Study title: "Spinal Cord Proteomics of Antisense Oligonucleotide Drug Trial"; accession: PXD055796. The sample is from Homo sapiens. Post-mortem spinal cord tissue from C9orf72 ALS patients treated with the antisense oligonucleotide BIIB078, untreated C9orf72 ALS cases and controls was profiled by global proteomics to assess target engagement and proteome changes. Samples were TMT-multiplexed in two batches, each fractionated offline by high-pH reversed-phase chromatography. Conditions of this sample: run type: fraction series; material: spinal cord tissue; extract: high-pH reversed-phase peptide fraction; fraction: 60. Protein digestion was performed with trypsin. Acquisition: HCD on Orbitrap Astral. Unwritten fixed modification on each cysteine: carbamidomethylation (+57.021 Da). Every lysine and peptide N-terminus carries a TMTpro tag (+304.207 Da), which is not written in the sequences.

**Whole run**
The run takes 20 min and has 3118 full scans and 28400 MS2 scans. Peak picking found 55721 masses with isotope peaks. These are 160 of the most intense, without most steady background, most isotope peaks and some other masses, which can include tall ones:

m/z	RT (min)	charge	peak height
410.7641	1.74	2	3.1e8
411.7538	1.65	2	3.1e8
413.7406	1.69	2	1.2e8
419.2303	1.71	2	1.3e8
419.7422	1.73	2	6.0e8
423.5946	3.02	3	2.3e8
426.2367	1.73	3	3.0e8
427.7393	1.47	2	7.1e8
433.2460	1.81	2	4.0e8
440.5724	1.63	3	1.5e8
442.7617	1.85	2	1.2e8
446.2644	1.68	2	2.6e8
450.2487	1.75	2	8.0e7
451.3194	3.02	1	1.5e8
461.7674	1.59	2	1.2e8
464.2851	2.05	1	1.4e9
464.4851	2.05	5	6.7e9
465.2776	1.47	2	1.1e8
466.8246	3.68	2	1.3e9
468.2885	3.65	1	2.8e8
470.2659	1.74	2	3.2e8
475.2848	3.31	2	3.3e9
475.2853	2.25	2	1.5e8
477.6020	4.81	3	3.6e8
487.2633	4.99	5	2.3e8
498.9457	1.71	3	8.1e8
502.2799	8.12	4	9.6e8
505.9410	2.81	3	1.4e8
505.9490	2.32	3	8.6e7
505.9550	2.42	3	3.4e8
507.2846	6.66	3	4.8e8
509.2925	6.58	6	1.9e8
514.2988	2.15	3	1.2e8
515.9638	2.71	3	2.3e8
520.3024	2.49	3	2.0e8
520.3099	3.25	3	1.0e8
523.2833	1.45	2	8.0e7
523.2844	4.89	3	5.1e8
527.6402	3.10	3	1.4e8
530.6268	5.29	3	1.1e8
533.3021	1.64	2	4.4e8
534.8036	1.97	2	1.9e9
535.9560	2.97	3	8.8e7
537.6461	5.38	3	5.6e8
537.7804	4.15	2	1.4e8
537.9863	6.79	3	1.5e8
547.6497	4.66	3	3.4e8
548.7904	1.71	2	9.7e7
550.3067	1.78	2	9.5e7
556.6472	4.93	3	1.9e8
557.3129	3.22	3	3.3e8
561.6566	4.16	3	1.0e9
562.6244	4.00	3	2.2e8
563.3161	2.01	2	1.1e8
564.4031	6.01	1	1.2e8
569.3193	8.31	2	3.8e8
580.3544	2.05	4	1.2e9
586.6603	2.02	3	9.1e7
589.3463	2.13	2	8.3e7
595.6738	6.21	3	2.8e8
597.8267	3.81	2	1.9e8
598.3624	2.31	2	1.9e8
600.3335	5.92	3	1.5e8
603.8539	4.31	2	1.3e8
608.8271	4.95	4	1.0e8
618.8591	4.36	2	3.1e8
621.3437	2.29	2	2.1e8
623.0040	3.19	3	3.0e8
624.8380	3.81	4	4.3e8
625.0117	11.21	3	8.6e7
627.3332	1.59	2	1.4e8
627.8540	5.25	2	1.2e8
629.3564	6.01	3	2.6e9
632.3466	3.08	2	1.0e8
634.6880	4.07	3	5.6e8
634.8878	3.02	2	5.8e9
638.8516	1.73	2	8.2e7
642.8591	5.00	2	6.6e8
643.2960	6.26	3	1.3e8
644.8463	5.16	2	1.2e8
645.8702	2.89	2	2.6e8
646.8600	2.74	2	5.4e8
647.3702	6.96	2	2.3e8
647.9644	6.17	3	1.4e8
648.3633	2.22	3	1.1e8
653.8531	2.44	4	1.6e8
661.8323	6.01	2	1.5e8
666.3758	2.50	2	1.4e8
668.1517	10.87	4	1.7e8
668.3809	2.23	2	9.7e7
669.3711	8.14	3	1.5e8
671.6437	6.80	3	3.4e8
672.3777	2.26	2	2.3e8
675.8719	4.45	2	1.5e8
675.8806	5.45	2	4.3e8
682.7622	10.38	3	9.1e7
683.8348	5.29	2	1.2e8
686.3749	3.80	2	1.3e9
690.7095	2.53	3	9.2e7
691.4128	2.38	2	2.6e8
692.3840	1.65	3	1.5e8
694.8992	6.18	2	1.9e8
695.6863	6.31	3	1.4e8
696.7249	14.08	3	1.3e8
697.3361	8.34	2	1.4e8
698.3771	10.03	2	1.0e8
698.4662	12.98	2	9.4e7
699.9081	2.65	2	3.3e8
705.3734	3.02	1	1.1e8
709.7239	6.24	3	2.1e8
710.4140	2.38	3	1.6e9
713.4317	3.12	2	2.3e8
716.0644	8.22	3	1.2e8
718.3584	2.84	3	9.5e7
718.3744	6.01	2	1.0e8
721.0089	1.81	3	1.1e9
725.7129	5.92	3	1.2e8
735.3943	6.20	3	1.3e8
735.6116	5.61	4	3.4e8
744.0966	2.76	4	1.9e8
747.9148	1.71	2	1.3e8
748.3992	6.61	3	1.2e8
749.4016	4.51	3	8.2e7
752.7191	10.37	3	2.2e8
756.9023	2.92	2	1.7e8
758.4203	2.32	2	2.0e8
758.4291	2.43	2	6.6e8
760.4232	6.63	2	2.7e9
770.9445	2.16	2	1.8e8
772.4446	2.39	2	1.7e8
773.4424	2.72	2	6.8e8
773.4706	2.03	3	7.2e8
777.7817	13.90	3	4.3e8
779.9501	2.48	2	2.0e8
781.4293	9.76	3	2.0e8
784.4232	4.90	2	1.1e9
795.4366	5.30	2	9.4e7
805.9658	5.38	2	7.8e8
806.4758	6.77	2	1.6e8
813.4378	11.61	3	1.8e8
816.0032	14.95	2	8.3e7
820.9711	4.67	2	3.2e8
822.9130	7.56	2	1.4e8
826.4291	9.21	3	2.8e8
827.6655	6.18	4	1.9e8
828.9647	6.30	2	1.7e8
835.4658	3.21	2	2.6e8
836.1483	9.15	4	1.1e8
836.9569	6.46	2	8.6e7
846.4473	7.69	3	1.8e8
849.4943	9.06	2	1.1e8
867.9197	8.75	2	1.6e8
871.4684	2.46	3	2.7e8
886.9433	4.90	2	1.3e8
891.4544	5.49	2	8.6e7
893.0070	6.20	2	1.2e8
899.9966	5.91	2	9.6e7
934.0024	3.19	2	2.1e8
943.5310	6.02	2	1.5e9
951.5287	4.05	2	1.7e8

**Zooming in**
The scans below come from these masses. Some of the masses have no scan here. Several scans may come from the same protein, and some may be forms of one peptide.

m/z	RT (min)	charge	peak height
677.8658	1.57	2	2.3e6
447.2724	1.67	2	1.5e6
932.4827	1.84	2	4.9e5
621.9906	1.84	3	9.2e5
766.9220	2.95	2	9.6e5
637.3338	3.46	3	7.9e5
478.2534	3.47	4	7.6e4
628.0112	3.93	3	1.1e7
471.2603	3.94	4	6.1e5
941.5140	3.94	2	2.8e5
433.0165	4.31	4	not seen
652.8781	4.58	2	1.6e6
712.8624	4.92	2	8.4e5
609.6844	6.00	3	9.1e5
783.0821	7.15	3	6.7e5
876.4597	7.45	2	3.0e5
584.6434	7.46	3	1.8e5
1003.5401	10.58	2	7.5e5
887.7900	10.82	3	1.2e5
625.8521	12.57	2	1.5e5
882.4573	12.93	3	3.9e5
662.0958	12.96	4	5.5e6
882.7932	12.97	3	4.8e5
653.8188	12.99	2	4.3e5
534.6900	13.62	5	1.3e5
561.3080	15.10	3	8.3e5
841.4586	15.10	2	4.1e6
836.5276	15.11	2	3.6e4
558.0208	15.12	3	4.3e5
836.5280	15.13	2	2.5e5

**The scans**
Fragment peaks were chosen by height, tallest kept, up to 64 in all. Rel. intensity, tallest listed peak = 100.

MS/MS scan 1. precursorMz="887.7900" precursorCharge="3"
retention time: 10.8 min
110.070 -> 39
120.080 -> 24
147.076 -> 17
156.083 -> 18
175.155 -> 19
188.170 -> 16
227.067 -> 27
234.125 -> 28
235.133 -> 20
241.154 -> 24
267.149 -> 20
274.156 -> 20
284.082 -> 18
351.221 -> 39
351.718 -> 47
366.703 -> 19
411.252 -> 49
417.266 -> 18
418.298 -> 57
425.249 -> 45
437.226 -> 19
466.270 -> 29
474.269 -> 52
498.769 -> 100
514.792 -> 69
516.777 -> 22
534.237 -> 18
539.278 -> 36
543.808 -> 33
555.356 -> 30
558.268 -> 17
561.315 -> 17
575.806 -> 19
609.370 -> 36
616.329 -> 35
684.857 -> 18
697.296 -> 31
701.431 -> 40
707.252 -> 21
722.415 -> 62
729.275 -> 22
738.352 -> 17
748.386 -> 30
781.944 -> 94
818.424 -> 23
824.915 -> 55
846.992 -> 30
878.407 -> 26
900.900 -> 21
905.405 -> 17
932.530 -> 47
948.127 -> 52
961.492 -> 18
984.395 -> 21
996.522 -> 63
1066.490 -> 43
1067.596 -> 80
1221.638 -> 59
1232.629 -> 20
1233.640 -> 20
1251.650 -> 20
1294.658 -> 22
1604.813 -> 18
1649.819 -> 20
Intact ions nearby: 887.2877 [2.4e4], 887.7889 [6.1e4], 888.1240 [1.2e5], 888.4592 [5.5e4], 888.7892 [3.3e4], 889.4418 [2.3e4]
What each peak is: imm H 110.07, imm F 120.08, b3++ 351.72, b1 418.30, b4++ 425.25, b5++ 498.77, b2 555.36, b7++ 575.81, b9++ 684.86, y15-NH3++ 824.92, y7-NH3 878.41, b5-CH4SO 932.53, b5 996.52, y9-NH3 1066.49
Ranked matches:
1. LHFFM[+15.9949]PGFAPLTSRGSQ[+0.9840]QYR (outside chance, 30%)
2. LHFFM[+15.9949]PGFAPLTSRGSQQ[+0.9840]YR (outside chance, 25%)
3. other (uncertain, 45%)
Protein: Tubulin beta-2A chain (TUBB2A, Q13885) (or a close relative), if the peptide is right

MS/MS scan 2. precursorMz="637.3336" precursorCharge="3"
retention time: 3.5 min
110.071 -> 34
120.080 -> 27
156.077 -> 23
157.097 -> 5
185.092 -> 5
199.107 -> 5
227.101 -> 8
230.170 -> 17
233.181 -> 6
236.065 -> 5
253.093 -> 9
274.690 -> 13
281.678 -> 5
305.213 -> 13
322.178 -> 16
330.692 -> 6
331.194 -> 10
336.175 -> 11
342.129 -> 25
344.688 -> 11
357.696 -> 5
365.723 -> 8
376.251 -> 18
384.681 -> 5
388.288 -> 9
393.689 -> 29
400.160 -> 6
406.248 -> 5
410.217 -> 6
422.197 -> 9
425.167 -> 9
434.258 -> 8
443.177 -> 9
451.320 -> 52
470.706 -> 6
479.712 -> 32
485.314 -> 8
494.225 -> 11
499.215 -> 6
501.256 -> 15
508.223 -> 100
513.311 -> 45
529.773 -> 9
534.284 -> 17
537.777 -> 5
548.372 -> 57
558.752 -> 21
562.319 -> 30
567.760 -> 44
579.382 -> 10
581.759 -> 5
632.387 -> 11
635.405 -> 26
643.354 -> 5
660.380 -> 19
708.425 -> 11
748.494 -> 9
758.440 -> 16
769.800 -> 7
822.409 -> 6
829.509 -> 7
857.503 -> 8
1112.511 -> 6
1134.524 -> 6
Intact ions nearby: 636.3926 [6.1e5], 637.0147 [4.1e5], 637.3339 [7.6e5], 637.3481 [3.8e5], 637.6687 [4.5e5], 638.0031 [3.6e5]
What each peak is: imm H 110.07, imm F 120.08, SP-CO internal 157.10, SP internal 185.09, DH internal 253.09, y2++ 274.69, tag ion 305.21, b3++ 336.18, b4-H2O++ 384.68, b4++ 393.69, b5++ 422.20, y1 451.32, b6-H2O++ 470.71, b6++ 479.71, b7-H2O++ 499.22, b7++ 508.22, b2 534.28, y2 548.37, b8++ 581.76, y3 635.41, a3 643.35, y4 748.49
Ranked matches:
1. NDHDGDGFISPK (secure, 99%)
Protein: Peptidyl-prolyl cis-trans isomerase FKBP7 (FKBP7, Q9Y680)

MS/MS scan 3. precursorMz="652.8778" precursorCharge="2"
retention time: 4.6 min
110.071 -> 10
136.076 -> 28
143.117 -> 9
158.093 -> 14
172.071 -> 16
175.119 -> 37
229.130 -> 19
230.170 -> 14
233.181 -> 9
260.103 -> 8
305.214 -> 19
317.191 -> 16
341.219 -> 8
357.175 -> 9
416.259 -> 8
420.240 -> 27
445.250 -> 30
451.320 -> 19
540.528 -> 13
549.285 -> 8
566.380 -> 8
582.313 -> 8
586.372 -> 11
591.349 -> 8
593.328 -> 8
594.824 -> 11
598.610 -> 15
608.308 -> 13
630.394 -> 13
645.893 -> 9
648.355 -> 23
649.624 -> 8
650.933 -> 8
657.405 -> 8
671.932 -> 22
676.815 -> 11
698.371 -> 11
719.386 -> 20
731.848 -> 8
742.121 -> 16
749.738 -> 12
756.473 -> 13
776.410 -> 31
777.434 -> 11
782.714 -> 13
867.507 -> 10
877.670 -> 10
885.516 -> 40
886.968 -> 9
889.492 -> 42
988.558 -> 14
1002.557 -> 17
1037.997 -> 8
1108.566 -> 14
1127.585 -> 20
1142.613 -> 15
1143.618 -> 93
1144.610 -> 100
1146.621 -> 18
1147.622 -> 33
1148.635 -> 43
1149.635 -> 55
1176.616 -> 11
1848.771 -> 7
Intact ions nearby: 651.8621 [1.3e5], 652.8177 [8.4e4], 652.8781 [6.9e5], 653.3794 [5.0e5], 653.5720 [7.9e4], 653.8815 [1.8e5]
What each peak is: y1-NH3 158.09, y1 175.12, y2-NH3 229.13, tag ion 305.21, y3 317.19, VAGI internal 341.22, EVAG internal 357.18, y4 416.26, b1 420.24, b2 549.29, y6 586.37, b3 648.36, y7 657.41, b4 719.39, y8 756.47, b5 776.41, y9-H2O 867.51, y9 885.52, b6 889.49, b7 988.56
Ranked matches:
1. DEVAGIVAAR (secure, 99%)
Protein: Cytosolic acyl coenzyme A thioester hydrolase (ACOT7, O00154)

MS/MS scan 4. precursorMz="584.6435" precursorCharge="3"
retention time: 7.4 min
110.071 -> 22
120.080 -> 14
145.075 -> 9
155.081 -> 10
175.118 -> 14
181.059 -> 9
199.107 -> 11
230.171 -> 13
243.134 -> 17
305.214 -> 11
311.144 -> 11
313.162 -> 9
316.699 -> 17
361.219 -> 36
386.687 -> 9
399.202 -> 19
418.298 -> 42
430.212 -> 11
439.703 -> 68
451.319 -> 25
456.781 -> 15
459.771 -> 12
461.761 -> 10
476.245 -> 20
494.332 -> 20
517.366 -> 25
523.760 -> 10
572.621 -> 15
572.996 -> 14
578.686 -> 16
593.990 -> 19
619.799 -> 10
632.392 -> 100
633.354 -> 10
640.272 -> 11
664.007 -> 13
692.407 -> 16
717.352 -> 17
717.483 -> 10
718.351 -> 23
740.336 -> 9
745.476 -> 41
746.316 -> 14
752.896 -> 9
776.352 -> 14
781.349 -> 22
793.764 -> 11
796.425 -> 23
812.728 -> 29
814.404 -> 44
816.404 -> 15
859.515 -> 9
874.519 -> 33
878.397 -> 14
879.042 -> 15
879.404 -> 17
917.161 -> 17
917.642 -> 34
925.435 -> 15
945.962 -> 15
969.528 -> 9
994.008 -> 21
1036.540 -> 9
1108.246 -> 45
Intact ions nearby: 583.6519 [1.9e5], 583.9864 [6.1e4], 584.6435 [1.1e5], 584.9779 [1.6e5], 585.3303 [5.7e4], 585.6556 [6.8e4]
What each peak is: y1 175.12, tag ion 305.21, y3 361.22, b1 418.30, y8++ 439.70, y4 476.25, b2 517.37, b3 632.39, y7-CH4SO 717.35, a4 717.48, b4 745.48, y7 781.35, y8-CH4SO 814.40, b5 874.52, y8 878.40
Ranked matches:
1. LVDLEPGTM[+15.9949]DSVR (probable, 85%)
2. LVDLEP[+15.9949]GTMDSVR (outside chance, 10%)
Same sequence; the site is what is uncertain.
Protein: Tubulin beta-2A chain (TUBB2A, Q13885) (or a close relative)

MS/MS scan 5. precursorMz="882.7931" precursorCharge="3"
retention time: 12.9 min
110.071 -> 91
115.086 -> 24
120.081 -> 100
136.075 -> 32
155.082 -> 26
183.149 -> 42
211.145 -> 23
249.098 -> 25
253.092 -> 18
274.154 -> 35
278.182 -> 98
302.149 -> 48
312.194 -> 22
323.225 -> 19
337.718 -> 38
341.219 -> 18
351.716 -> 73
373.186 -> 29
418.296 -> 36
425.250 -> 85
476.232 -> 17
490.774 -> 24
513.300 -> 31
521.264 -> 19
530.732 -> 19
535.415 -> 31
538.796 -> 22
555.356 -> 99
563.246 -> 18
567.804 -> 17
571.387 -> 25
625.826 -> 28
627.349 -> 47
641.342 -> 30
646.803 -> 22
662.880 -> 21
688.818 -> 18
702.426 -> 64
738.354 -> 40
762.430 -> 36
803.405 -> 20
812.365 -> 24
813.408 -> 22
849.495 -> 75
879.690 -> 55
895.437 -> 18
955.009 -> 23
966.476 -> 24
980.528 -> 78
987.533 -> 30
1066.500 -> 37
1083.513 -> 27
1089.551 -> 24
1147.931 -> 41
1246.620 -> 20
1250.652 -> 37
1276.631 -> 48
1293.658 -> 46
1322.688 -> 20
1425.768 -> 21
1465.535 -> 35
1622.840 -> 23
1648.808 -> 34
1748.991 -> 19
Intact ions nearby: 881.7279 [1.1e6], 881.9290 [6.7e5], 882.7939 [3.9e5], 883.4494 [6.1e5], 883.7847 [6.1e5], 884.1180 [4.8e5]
What each peak is: imm H 110.07, imm F 120.08, imm Y 136.08, PG internal 155.08, PL-CO internal 183.15, PL internal 211.15, b2++ 278.18, PGF internal 302.15, PLT internal 312.19, b3++ 351.72, PGFA internal 373.19, b1 418.30, b4++ 425.25, b5++ 490.77, b2 555.36, HFFM internal 563.25, b7++ 567.80, b8++ 641.34, b3 702.43, b4 849.50, y7 895.44, b5 980.53, y9-NH3 1066.50, y9 1083.51, y11-NH3 1276.63, y11 1293.66, y15-NH3 1648.81
Ranked matches:
1. LHFFMPGFAPLTSRGSQ[+0.9840]QYR picked at isotope +1 (outside chance, 30%)
2. LHFFMPGFAPLTSRGSQQ[+0.9840]YR picked at isotope +1 (outside chance, 25%)
3. other (uncertain, 45%)
Protein: Tubulin beta-2A chain (TUBB2A, Q13885) (or a close relative), if the peptide is right

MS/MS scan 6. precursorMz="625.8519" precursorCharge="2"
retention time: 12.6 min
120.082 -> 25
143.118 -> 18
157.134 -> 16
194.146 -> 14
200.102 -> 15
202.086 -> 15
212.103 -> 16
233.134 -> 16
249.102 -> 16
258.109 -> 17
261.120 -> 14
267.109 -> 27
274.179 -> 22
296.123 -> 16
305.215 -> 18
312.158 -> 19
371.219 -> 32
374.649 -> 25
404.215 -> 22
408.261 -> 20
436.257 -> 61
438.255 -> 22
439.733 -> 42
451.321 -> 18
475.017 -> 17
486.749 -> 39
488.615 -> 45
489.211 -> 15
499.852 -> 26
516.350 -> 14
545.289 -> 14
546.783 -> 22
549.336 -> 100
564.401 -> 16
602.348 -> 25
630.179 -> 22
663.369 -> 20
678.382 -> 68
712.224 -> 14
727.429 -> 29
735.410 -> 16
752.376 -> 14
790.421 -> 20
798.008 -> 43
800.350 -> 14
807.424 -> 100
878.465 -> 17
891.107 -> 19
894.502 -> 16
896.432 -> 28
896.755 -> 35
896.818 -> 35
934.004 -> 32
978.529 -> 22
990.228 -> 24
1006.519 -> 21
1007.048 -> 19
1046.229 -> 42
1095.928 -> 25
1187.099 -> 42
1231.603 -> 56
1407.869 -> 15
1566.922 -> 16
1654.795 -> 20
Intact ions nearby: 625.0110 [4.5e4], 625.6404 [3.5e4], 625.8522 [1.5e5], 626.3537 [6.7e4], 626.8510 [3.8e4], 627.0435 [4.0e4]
What each peak is: AGA internal 200.10, EAG internal 258.11, tag ion 305.22, a1 408.26, b1 436.26, b2 549.34, b3 678.38, b4 807.42, b5 878.47, a7 978.53, b7 1006.52
Ranked matches:
1. MIEEAGAII (secure, 98%)
Protein: Cytosolic acyl coenzyme A thioester hydrolase (ACOT7, O00154)

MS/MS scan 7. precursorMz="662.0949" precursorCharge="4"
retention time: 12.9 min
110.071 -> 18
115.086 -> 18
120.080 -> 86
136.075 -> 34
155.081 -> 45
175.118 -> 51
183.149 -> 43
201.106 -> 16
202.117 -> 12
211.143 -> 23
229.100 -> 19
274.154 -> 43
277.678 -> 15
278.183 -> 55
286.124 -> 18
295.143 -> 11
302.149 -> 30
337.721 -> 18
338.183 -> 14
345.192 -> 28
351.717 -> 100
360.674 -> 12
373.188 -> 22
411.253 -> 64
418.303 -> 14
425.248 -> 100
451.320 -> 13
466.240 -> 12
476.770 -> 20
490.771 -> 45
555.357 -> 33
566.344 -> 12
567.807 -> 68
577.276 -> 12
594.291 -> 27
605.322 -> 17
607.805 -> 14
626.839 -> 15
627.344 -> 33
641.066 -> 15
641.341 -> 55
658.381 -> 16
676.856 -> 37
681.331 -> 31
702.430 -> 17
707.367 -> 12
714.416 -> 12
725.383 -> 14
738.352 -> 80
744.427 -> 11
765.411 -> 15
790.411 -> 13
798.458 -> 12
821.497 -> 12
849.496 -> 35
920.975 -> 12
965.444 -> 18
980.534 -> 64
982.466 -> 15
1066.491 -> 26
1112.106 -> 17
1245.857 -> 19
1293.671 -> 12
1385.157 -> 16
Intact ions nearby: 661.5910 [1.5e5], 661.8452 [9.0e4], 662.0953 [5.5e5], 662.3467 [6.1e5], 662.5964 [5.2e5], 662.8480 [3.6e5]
What each peak is: imm H 110.07, imm F 120.08, imm Y 136.08, PG internal 155.08, y1 175.12, PL-CO internal 183.15, MP-CO internal 201.11, PL internal 211.14, MP internal 229.10, b2++ 278.18, MPG internal 286.12, FF internal 295.14, PGF internal 302.15, y2 338.18, b3++ 351.72, y6-H2O++ 360.67, PGFA internal 373.19, b1 418.30, b4++ 425.25, y3 466.24, b5++ 490.77, b2 555.36, b7++ 567.81, y4-NH3 577.28, y4 594.29, b8++ 641.34, b9++ 676.86, y5 681.33, b3 702.43, b10++ 725.38, y6 738.35, a4 821.50, b4 849.50, y8-NH3 965.44, b5 980.53, y8 982.47, y9-NH3 1066.49, y11 1293.67
Ranked matches:
1. LHFFMPGFAPLTSR[+0.9840]GSQQYR (probable, 90%)
Protein: Tubulin beta-2A chain (TUBB2A, Q13885) (or a close relative)

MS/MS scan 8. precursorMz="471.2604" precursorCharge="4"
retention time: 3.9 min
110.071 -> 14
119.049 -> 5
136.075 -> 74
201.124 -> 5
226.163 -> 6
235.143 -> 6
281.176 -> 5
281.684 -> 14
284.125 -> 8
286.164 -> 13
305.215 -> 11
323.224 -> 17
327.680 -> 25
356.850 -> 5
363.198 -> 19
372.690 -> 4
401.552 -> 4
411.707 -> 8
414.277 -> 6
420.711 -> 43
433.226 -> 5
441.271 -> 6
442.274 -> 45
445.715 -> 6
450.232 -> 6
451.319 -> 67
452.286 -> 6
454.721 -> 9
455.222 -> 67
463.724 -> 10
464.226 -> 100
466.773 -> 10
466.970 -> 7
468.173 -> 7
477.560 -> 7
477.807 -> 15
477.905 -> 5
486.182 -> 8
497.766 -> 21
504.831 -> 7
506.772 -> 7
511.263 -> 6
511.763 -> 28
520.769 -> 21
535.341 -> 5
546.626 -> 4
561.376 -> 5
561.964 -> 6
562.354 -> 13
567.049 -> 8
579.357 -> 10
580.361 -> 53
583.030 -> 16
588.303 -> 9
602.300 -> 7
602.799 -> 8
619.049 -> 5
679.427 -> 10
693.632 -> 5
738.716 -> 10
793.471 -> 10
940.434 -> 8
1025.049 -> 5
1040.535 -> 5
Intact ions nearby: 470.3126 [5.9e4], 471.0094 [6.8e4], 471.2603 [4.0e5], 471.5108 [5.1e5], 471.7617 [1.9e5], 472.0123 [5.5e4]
What each peak is: imm H 110.07, imm Y 136.08, SL internal 201.12, y1++ 226.16, PDA internal 284.13, tag ion 305.22, b3++ 327.68, b4++ 363.20, b5-H2O++ 411.71, a1 414.28, b5++ 420.71, b1 442.27, y1 451.32, b6-H2O++ 455.22, b6++ 464.23, PDADS internal 486.18, b7-H2O++ 511.76, b7++ 520.77, y2-H2O 562.35, y2 580.36, b8++ 602.30, b8++ 13C 602.80, y3 679.43, b7 1040.54
Ranked matches:
1. HPDADSLYVEK (secure, 99%)
Protein: Tyrosine--tRNA ligase, cytoplasmic (YARS1, P54577)

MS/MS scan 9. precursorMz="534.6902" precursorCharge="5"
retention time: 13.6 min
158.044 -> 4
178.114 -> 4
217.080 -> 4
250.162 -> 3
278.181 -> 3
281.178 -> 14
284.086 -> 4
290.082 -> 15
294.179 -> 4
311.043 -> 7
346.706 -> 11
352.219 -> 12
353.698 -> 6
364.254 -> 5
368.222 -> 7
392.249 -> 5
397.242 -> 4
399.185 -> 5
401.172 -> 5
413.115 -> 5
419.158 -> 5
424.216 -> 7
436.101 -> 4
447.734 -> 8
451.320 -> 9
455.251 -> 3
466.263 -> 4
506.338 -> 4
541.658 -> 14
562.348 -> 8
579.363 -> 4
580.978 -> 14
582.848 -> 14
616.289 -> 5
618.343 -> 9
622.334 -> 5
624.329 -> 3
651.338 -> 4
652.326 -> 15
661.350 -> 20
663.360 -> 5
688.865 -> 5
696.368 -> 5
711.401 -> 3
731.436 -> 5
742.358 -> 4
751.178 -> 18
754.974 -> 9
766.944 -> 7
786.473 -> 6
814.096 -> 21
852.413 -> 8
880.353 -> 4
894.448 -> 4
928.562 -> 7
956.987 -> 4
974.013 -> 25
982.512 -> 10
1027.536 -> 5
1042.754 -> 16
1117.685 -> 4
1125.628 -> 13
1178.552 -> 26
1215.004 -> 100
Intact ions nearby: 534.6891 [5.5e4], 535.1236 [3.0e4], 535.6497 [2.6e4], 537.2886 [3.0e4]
What each peak is: a1 364.25, y4-H2O++ 368.22, b1 392.25, y1 451.32, y2-NH3 562.35, a3 624.33, b3 652.33, b5 894.45
Ranked matches:
1. SMEIEVLVDADPVVDSSQK (uncertain, 60%)
2. other (uncertain, 40%)
Protein: Cytosolic acyl coenzyme A thioester hydrolase (ACOT7, O00154), if the peptide is right

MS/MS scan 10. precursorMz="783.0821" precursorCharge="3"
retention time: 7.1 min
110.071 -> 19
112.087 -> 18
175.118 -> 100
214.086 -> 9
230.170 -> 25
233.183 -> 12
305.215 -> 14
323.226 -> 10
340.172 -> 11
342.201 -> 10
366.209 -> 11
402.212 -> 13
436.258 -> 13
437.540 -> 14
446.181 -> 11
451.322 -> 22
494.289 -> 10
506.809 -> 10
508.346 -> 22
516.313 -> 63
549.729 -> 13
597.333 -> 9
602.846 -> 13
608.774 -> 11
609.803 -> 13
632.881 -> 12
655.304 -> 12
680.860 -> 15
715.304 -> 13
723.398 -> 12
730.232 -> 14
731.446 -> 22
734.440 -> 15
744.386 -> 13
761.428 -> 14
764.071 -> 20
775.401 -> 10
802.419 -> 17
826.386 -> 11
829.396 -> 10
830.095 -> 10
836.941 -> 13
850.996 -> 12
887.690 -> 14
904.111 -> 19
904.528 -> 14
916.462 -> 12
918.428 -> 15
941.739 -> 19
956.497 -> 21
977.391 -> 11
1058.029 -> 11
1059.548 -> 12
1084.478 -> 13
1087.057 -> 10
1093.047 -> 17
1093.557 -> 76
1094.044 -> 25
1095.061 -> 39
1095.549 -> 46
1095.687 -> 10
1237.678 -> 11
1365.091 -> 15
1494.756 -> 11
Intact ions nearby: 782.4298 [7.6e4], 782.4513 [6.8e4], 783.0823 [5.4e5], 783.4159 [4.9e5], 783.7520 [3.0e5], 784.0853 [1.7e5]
What each peak is: imm R-NH3 112.09, y1 175.12, tag ion 305.22, IDL internal 342.20, b1 436.26, y4 516.31, y10++ 761.43, b9++ 802.42, b5 826.39, b11++ 916.46, y14++ 956.50, b7 1084.48, b14++ 1087.06
Ranked matches:
1. MSSSEEESKIDLLDR (probable, 90%)
Protein: Tyrosine--tRNA ligase, cytoplasmic (YARS1, P54577)

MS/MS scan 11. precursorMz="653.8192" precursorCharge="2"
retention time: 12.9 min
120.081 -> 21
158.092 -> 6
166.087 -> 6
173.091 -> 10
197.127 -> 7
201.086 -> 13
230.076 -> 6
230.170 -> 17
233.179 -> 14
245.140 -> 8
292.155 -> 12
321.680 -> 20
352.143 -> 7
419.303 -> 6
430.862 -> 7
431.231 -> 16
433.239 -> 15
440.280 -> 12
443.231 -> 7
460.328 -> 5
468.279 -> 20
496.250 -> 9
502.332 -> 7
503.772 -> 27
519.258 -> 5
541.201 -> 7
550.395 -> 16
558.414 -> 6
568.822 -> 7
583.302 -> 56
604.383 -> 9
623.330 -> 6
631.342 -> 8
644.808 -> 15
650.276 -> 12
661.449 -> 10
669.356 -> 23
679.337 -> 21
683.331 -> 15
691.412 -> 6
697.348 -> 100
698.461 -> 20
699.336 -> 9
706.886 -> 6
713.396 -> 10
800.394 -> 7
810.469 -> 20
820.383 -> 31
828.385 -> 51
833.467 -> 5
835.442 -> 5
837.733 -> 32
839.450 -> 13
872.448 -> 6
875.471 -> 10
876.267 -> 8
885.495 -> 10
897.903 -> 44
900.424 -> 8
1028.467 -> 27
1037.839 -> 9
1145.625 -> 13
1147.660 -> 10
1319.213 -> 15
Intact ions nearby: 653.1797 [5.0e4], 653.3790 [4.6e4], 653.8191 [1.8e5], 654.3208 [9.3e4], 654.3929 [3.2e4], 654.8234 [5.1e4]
What each peak is: imm F 120.08, y1 166.09, a1 440.28, b1 468.28, b2 583.30, precursor-H2O++ 644.81, a3 669.36, b3-H2O 679.34, b3 697.35, a4 800.39, b4 828.39, b6 1028.47
Ranked matches:
1. YDNMAELF (secure, 98%)
Protein: Vacuolar protein sorting-associated protein 28 homolog (VPS28, Q9UK41)

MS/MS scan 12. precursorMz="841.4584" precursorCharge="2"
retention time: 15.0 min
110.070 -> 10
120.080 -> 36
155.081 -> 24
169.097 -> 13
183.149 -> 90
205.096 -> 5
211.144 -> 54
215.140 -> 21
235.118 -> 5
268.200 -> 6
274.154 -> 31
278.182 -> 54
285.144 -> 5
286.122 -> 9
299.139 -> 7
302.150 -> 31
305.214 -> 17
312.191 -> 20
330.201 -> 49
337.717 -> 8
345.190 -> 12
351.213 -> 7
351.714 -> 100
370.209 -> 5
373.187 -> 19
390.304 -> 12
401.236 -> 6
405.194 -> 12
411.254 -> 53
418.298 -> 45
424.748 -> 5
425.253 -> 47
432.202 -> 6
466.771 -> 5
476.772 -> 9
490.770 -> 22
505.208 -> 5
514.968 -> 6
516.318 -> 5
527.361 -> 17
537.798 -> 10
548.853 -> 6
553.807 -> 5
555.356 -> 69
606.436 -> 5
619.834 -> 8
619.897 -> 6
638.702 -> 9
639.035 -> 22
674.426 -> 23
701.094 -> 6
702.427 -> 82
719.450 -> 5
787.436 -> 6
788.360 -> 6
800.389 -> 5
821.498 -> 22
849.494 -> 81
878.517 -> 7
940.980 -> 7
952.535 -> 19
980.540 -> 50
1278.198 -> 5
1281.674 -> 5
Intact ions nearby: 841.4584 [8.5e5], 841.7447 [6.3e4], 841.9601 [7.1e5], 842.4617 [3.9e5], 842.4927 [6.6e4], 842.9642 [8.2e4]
Against scan 7, this peptide measures about 963.45 Da lighter. The peaks in common include that scan's b1, b2, b3, b4 and b5.
What each peak is: imm H 110.07, imm F 120.08, y2-H2O 215.14, MPG internal 286.12, PGF internal 302.15, tag ion 305.21, y3-H2O 312.19, y3 330.20, PGFA internal 373.19, a1 390.30, y4 401.24, b1 418.30, HFF internal 432.20, a2 527.36, b2 555.36, a3 674.43, b3 702.43, a4 821.50, b4 849.49, a5 952.54, b5 980.54, b8 1281.67
Ranked matches:
1. LHFFMPGFAPLT (secure, 99%)
Protein: Tubulin beta-2A chain (TUBB2A, Q13885) (or a close relative)

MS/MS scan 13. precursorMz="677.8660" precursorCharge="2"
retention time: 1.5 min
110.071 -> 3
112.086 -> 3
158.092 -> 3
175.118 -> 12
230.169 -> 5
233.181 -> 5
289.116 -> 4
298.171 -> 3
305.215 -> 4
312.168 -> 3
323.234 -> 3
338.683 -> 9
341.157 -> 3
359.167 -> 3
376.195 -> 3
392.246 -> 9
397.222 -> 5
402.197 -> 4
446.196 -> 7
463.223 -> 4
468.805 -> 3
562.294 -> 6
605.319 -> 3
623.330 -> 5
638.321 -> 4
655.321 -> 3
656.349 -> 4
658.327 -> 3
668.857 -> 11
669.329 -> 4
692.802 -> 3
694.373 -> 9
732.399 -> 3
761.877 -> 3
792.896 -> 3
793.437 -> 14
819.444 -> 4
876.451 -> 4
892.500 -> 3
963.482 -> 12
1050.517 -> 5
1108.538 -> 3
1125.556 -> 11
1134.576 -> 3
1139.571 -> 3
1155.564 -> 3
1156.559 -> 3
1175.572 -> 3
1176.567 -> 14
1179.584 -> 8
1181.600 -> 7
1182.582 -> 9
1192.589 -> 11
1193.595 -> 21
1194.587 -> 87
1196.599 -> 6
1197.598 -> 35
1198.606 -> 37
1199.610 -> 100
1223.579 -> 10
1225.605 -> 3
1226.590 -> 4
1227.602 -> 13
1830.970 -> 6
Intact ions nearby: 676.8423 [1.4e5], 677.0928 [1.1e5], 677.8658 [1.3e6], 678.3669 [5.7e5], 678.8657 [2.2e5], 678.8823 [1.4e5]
What each peak is: imm R-NH3 112.09, y1-NH3 158.09, y1 175.12, tag ion 305.22, y4-NH3 359.17, y4 376.20, b1 392.25, y5-NH3 446.20, y5 463.22, y6 562.29, b4-H2O 605.32, b4 623.33, precursor-H2O++ 668.86, b5 694.37, y8 732.40, b6 793.44, y10 876.45, b7 892.50, y11 963.48
Ranked matches:
1. SSGSAVVSGGSR (secure, 99%)
Protein: Keratin, type II cytoskeletal 2 epidermal (KRT2, P35908) (or a close relative), a common contaminant

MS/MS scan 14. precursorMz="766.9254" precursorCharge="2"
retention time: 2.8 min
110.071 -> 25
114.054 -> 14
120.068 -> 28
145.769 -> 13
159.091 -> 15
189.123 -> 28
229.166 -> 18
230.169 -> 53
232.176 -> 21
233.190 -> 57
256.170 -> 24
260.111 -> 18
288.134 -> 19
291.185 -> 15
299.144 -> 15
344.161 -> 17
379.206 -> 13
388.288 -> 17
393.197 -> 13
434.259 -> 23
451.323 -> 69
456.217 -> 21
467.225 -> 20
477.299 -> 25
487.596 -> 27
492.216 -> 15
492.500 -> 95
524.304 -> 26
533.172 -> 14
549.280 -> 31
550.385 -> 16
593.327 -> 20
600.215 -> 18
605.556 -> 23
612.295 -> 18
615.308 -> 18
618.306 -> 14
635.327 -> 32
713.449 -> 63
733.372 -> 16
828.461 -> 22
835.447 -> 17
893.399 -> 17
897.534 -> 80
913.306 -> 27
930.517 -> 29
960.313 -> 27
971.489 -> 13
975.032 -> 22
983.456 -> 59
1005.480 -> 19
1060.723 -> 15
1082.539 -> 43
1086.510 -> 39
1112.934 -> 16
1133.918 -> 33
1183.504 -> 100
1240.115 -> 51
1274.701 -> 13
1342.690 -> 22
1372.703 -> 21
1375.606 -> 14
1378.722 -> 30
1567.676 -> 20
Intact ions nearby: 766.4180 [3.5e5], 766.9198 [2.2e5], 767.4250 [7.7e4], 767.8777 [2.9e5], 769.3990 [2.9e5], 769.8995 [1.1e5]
What each peak is: b1 434.26, y1 451.32, b2 549.28, y2 550.39, b3-H2O 618.31, y3 713.45, b4 733.37, y5 897.53, b6 983.46, b7 1082.54
Ranked matches:
1. EDSPSYVK (secure, 99%)
Protein: SWI/SNF-related matrix-associated actin-dependent regulator of chromatin subfamily A member 5 (SMARCA5, O60264)

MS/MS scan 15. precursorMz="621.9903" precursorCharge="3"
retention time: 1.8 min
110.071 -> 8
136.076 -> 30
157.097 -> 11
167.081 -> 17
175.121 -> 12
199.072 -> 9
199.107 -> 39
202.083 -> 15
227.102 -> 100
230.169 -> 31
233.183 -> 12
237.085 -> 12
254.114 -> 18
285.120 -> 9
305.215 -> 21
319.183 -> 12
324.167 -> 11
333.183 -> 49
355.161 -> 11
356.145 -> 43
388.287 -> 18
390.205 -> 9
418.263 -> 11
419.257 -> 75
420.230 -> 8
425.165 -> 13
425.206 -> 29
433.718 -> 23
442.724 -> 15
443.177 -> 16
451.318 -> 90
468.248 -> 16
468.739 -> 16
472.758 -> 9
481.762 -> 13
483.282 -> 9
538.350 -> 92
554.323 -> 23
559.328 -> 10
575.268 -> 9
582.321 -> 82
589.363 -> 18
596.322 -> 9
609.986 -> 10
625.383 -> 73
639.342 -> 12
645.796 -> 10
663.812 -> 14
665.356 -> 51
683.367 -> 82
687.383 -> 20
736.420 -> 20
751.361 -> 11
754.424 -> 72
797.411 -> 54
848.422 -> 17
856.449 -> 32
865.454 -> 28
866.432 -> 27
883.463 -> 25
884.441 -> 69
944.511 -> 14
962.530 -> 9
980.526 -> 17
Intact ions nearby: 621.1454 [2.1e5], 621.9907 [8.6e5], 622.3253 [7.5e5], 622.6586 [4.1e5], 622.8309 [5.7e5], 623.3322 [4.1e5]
What each peak is: imm Y 136.08, PE-CO internal 199.11, NS internal 202.08, PE internal 227.10, tag ion 305.22, PEE internal 356.15, b1 419.26, SPEE internal 443.18, y1 451.32, y6-H2O++ 481.76, y2 538.35, a2 554.32, b2 582.32, y3 625.38, b3-H2O 665.36, b3 683.37, y4-H2O 736.42, y4 754.42, b4 797.41, a5 856.45, y5-H2O 865.45, b5-H2O 866.43, y5 883.46, b5 884.44, y6 980.53
Ranked matches:
1. NYTNSPEESSK (secure, 99%)
Protein: Protein IMPACT (IMPACT, Q9P2X3)

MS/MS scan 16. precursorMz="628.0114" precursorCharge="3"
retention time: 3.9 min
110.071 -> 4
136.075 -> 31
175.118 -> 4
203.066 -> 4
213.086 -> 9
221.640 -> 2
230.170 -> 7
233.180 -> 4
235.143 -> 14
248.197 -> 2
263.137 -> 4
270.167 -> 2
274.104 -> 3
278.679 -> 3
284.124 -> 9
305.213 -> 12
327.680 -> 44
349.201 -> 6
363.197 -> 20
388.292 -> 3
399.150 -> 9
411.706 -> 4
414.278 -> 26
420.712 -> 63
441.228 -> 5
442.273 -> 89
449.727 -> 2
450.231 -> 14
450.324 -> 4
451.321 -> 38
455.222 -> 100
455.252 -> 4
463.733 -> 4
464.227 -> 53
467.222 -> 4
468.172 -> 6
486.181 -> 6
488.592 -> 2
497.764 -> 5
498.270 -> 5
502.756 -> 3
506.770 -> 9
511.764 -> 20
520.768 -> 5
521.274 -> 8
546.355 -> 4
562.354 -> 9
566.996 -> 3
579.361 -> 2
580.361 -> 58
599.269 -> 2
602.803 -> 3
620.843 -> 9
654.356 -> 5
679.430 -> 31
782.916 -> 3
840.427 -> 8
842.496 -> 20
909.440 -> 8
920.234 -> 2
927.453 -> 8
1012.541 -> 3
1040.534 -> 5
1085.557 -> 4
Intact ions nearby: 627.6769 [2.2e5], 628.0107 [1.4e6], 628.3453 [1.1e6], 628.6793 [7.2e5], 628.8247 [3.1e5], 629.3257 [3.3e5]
The same neutral mass as scan 8, in a different charge state and at about the same time. The peaks in common include that scan's b4++, b5++, b6++, b7, b7++, y1, y2 and y3.
What each peak is: imm H 110.07, imm Y 136.08, DS internal 203.07, PD internal 213.09, b1++ 221.64, YV-CO internal 235.14, YV internal 263.14, b2++ 270.17, ADS internal 274.10, PDA internal 284.12, tag ion 305.21, b3++ 327.68, b4++ 363.20, PDAD internal 399.15, b5-H2O++ 411.71, a1 414.28, b5++ 420.71, b1 442.27, y1 451.32, b6-H2O++ 455.22, b6++ 464.23, PDADS internal 486.18, b7-H2O++ 511.76, b7++ 520.77, y2-H2O 562.35, y2 580.36, PDADSL internal 599.27, b3 654.36, y3 679.43, b5 840.43, y4 842.50, b6-H2O 909.44, b6 927.45, a7 1012.54, b7 1040.53
Ranked matches:
1. HPDADSLYVEK (secure, 99%)
Protein: Tyrosine--tRNA ligase, cytoplasmic (YARS1, P54577)

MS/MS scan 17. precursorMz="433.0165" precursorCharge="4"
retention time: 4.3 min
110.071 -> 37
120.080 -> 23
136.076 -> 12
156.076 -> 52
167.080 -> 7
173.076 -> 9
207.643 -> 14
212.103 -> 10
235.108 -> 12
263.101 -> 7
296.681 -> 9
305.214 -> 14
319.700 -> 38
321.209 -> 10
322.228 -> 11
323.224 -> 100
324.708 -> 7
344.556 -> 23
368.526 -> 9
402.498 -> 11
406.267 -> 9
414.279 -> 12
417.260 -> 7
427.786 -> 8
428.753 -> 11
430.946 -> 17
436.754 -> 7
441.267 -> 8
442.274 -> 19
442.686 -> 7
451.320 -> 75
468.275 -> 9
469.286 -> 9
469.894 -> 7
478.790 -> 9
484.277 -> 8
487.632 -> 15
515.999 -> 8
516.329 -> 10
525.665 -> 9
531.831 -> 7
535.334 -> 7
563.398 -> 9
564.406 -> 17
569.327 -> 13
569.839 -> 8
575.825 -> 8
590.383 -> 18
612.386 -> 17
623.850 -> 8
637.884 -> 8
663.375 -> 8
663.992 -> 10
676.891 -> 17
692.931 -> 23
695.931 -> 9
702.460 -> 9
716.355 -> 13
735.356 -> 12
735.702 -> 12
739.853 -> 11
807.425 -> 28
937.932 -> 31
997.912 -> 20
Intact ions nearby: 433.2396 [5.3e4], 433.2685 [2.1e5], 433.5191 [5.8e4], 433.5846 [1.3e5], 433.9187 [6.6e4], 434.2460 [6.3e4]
What each peak is: none made
Ranked matches: unidentified

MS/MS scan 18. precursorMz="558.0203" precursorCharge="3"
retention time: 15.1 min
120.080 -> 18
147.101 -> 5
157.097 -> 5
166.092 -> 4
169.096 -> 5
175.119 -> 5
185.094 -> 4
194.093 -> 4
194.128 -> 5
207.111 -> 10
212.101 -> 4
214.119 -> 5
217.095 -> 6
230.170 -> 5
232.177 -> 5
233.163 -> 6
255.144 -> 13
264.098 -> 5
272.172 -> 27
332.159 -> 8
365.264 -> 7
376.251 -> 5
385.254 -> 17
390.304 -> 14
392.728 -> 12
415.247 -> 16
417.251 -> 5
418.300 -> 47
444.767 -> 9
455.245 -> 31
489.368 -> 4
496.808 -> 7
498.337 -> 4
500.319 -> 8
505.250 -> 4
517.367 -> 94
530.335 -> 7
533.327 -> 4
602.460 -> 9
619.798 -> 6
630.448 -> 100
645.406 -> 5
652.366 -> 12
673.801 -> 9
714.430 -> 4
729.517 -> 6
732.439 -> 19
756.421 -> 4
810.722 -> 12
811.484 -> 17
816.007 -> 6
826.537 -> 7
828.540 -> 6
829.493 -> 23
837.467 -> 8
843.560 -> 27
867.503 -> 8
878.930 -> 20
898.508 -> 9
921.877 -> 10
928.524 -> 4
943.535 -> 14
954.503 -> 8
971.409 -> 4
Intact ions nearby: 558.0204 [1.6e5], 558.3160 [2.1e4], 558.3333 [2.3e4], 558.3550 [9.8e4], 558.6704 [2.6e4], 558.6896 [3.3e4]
What each peak is: imm F 120.08, y1 175.12, NP internal 212.10, VN internal 214.12, y2-NH3 255.14, y2 272.17, PSF internal 332.16, y3 385.25, a1 390.30, y7++ 415.25, b1 418.30, a2 489.37, y4 498.34, b2 517.37, a3 602.46, b3 630.45, y5 645.41, y6-H2O 714.43, b4 729.52, y6 732.44, y7-H2O 811.48, b5-NH3 826.54, y7 829.49, b5 843.56, y8 943.54
Ranked matches:
1. LVLVNPSFLLPR (secure, 99%)
Protein: Cullin-associated NEDD8-dissociated protein 2 (CAND2, O75155)

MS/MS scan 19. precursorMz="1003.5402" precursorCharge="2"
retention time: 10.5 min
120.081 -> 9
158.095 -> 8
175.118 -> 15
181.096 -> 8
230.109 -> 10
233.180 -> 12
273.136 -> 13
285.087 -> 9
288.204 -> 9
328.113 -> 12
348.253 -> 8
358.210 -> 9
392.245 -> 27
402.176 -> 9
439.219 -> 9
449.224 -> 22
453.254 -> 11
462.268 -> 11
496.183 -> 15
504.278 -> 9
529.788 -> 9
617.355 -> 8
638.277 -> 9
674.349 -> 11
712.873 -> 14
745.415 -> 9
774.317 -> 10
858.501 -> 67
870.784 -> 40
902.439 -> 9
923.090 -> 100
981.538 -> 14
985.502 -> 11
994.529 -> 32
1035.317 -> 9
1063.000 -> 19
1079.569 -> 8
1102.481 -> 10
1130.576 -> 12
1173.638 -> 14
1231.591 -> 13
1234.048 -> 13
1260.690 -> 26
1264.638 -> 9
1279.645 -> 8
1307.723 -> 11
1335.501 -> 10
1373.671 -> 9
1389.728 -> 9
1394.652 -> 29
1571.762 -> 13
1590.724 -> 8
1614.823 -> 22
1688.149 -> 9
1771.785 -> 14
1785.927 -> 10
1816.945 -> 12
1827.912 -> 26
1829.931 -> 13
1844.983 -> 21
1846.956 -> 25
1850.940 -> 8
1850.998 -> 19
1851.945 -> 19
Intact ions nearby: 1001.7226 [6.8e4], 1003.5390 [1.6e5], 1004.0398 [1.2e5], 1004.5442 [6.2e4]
What each peak is: y1-NH3 158.10, y1 175.12, y2 288.20, y3-NH3 358.21, b1 392.25, y4 504.28, b3 617.36, y7 745.42, y8 858.50, precursor-H2O++ 994.53, b8-H2O 1130.58, y11 1173.64, y12 1260.69, b11 1389.73, y15 1614.82
Ranked matches:
1. SPQESLSDLGAIESLR (secure, 99%)
Protein: Syndetin (VPS50, Q96JG6)

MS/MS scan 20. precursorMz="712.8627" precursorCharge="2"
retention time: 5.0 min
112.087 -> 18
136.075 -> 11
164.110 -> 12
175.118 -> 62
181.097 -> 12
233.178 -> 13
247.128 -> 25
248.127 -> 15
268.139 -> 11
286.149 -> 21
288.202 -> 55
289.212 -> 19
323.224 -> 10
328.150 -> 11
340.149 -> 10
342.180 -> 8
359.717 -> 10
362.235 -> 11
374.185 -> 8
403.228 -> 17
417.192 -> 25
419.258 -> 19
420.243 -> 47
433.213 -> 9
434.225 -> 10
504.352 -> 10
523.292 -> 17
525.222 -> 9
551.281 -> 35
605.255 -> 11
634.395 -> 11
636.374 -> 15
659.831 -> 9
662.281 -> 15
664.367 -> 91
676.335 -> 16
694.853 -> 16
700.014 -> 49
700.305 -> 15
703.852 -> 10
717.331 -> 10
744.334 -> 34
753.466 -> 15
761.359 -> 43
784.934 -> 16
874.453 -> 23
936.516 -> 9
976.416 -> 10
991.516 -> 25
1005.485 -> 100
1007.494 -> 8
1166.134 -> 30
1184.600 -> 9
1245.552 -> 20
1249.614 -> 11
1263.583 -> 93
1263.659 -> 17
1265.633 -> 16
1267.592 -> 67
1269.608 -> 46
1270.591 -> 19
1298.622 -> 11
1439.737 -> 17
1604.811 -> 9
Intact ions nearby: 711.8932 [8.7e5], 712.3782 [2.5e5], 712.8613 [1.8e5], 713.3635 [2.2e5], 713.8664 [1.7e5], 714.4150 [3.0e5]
What each peak is: imm R-NH3 112.09, y1 175.12, y2-NH3 286.15, PTE internal 328.15, y3-NH3 417.19, b1 420.24, y3 434.23, a2 523.29, b2 551.28, a3 636.37, b3 664.37, precursor-H2O++ 703.85, y6-NH3 744.33, y6 761.36, y7 874.45, b6 991.52, y8 1005.49
Ranked matches:
1. DMIPTEMQR (secure, 99%)
Protein: Rho guanine nucleotide exchange factor 1 (ARHGEF1, Q92888)

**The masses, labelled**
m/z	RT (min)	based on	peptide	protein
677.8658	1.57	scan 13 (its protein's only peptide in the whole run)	SSGSAVVSGGSR	KRT2 (or a close relative), a contaminant (rests on one peptide)
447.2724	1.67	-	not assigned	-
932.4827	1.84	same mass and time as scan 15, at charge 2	NYTNSPEESSK	IMPACT
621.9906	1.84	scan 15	NYTNSPEESSK	IMPACT
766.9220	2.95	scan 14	EDSPSYVK	SMARCA5
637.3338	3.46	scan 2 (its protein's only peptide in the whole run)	NDHDGDGFISPK	FKBP7 (rests on one peptide)
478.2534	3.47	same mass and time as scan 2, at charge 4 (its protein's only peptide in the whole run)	NDHDGDGFISPK	FKBP7 (rests on one peptide)
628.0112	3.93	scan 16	HPDADSLYVEK	YARS1
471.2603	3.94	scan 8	HPDADSLYVEK	YARS1
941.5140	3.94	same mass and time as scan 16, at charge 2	HPDADSLYVEK	YARS1
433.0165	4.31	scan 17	not assigned	-
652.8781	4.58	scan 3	DEVAGIVAAR	ACOT7
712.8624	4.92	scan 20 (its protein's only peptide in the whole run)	DMIPTEMQR	ARHGEF1 (rests on one peptide)
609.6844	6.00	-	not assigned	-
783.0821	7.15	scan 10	MSSSEEESKIDLLDR	YARS1
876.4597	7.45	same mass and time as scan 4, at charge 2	LVDLEPGTM[+15.9949]DSVR (site uncertain)	TUBB2A (or a close relative)
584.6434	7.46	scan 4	LVDLEPGTM[+15.9949]DSVR (site uncertain)	TUBB2A (or a close relative)
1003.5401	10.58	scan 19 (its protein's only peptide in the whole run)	SPQESLSDLGAIESLR	VPS50 (rests on one peptide)
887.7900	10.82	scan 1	LHFFM[+15.9949]PGFAPLTSRGSQ[+0.9840]QYR (only a guess)	TUBB2A (or a close relative), if the peptide is right
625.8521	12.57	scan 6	MIEEAGAII	ACOT7
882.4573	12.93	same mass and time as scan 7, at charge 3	LHFFMPGFAPLTSR[+0.9840]GSQQYR	TUBB2A (or a close relative)
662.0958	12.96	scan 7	LHFFMPGFAPLTSR[+0.9840]GSQQYR	TUBB2A (or a close relative)
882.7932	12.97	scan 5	LHFFMPGFAPLTSRGSQ[+0.9840]QYR picked at isotope +1 (only a guess)	TUBB2A (or a close relative), if the peptide is right
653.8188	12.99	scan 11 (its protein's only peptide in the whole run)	YDNMAELF	VPS28 (rests on one peptide)
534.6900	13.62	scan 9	SMEIEVLVDADPVVDSSQK (uncertain)	ACOT7, if the peptide is right
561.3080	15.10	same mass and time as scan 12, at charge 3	LHFFMPGFAPLT	TUBB2A (or a close relative)
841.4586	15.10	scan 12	LHFFMPGFAPLT	TUBB2A (or a close relative)
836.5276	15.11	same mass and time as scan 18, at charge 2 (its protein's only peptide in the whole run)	LVLVNPSFLLPR	CAND2 (rests on one peptide)
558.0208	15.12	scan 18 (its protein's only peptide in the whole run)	LVLVNPSFLLPR	CAND2 (rests on one peptide)
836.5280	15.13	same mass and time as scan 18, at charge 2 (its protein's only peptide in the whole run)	LVLVNPSFLLPR	CAND2 (rests on one peptide)

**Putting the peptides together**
- Scans 3 and 6: 2 peptides of Cytosolic acyl coenzyme A thioester hydrolase (ACOT7, O00154). These scans cover residues 79-87 and 255-264 of its 380 residues. Scan 9 may belong here too.
- Scans 4, 7 and 12: 3 peptides of Tubulin beta-2A chain (TUBB2A, Q13885). These scans cover residues 65-77 and 263-282 of its 445 residues. Each could also come from a close relative. Scans 1 and 5 may belong here too.
- Scans 8, 10 and 16: 2 peptides of Tyrosine--tRNA ligase, cytoplasmic (YARS1, P54577). These scans cover residues 223-237 and 381-391 of its 528 residues.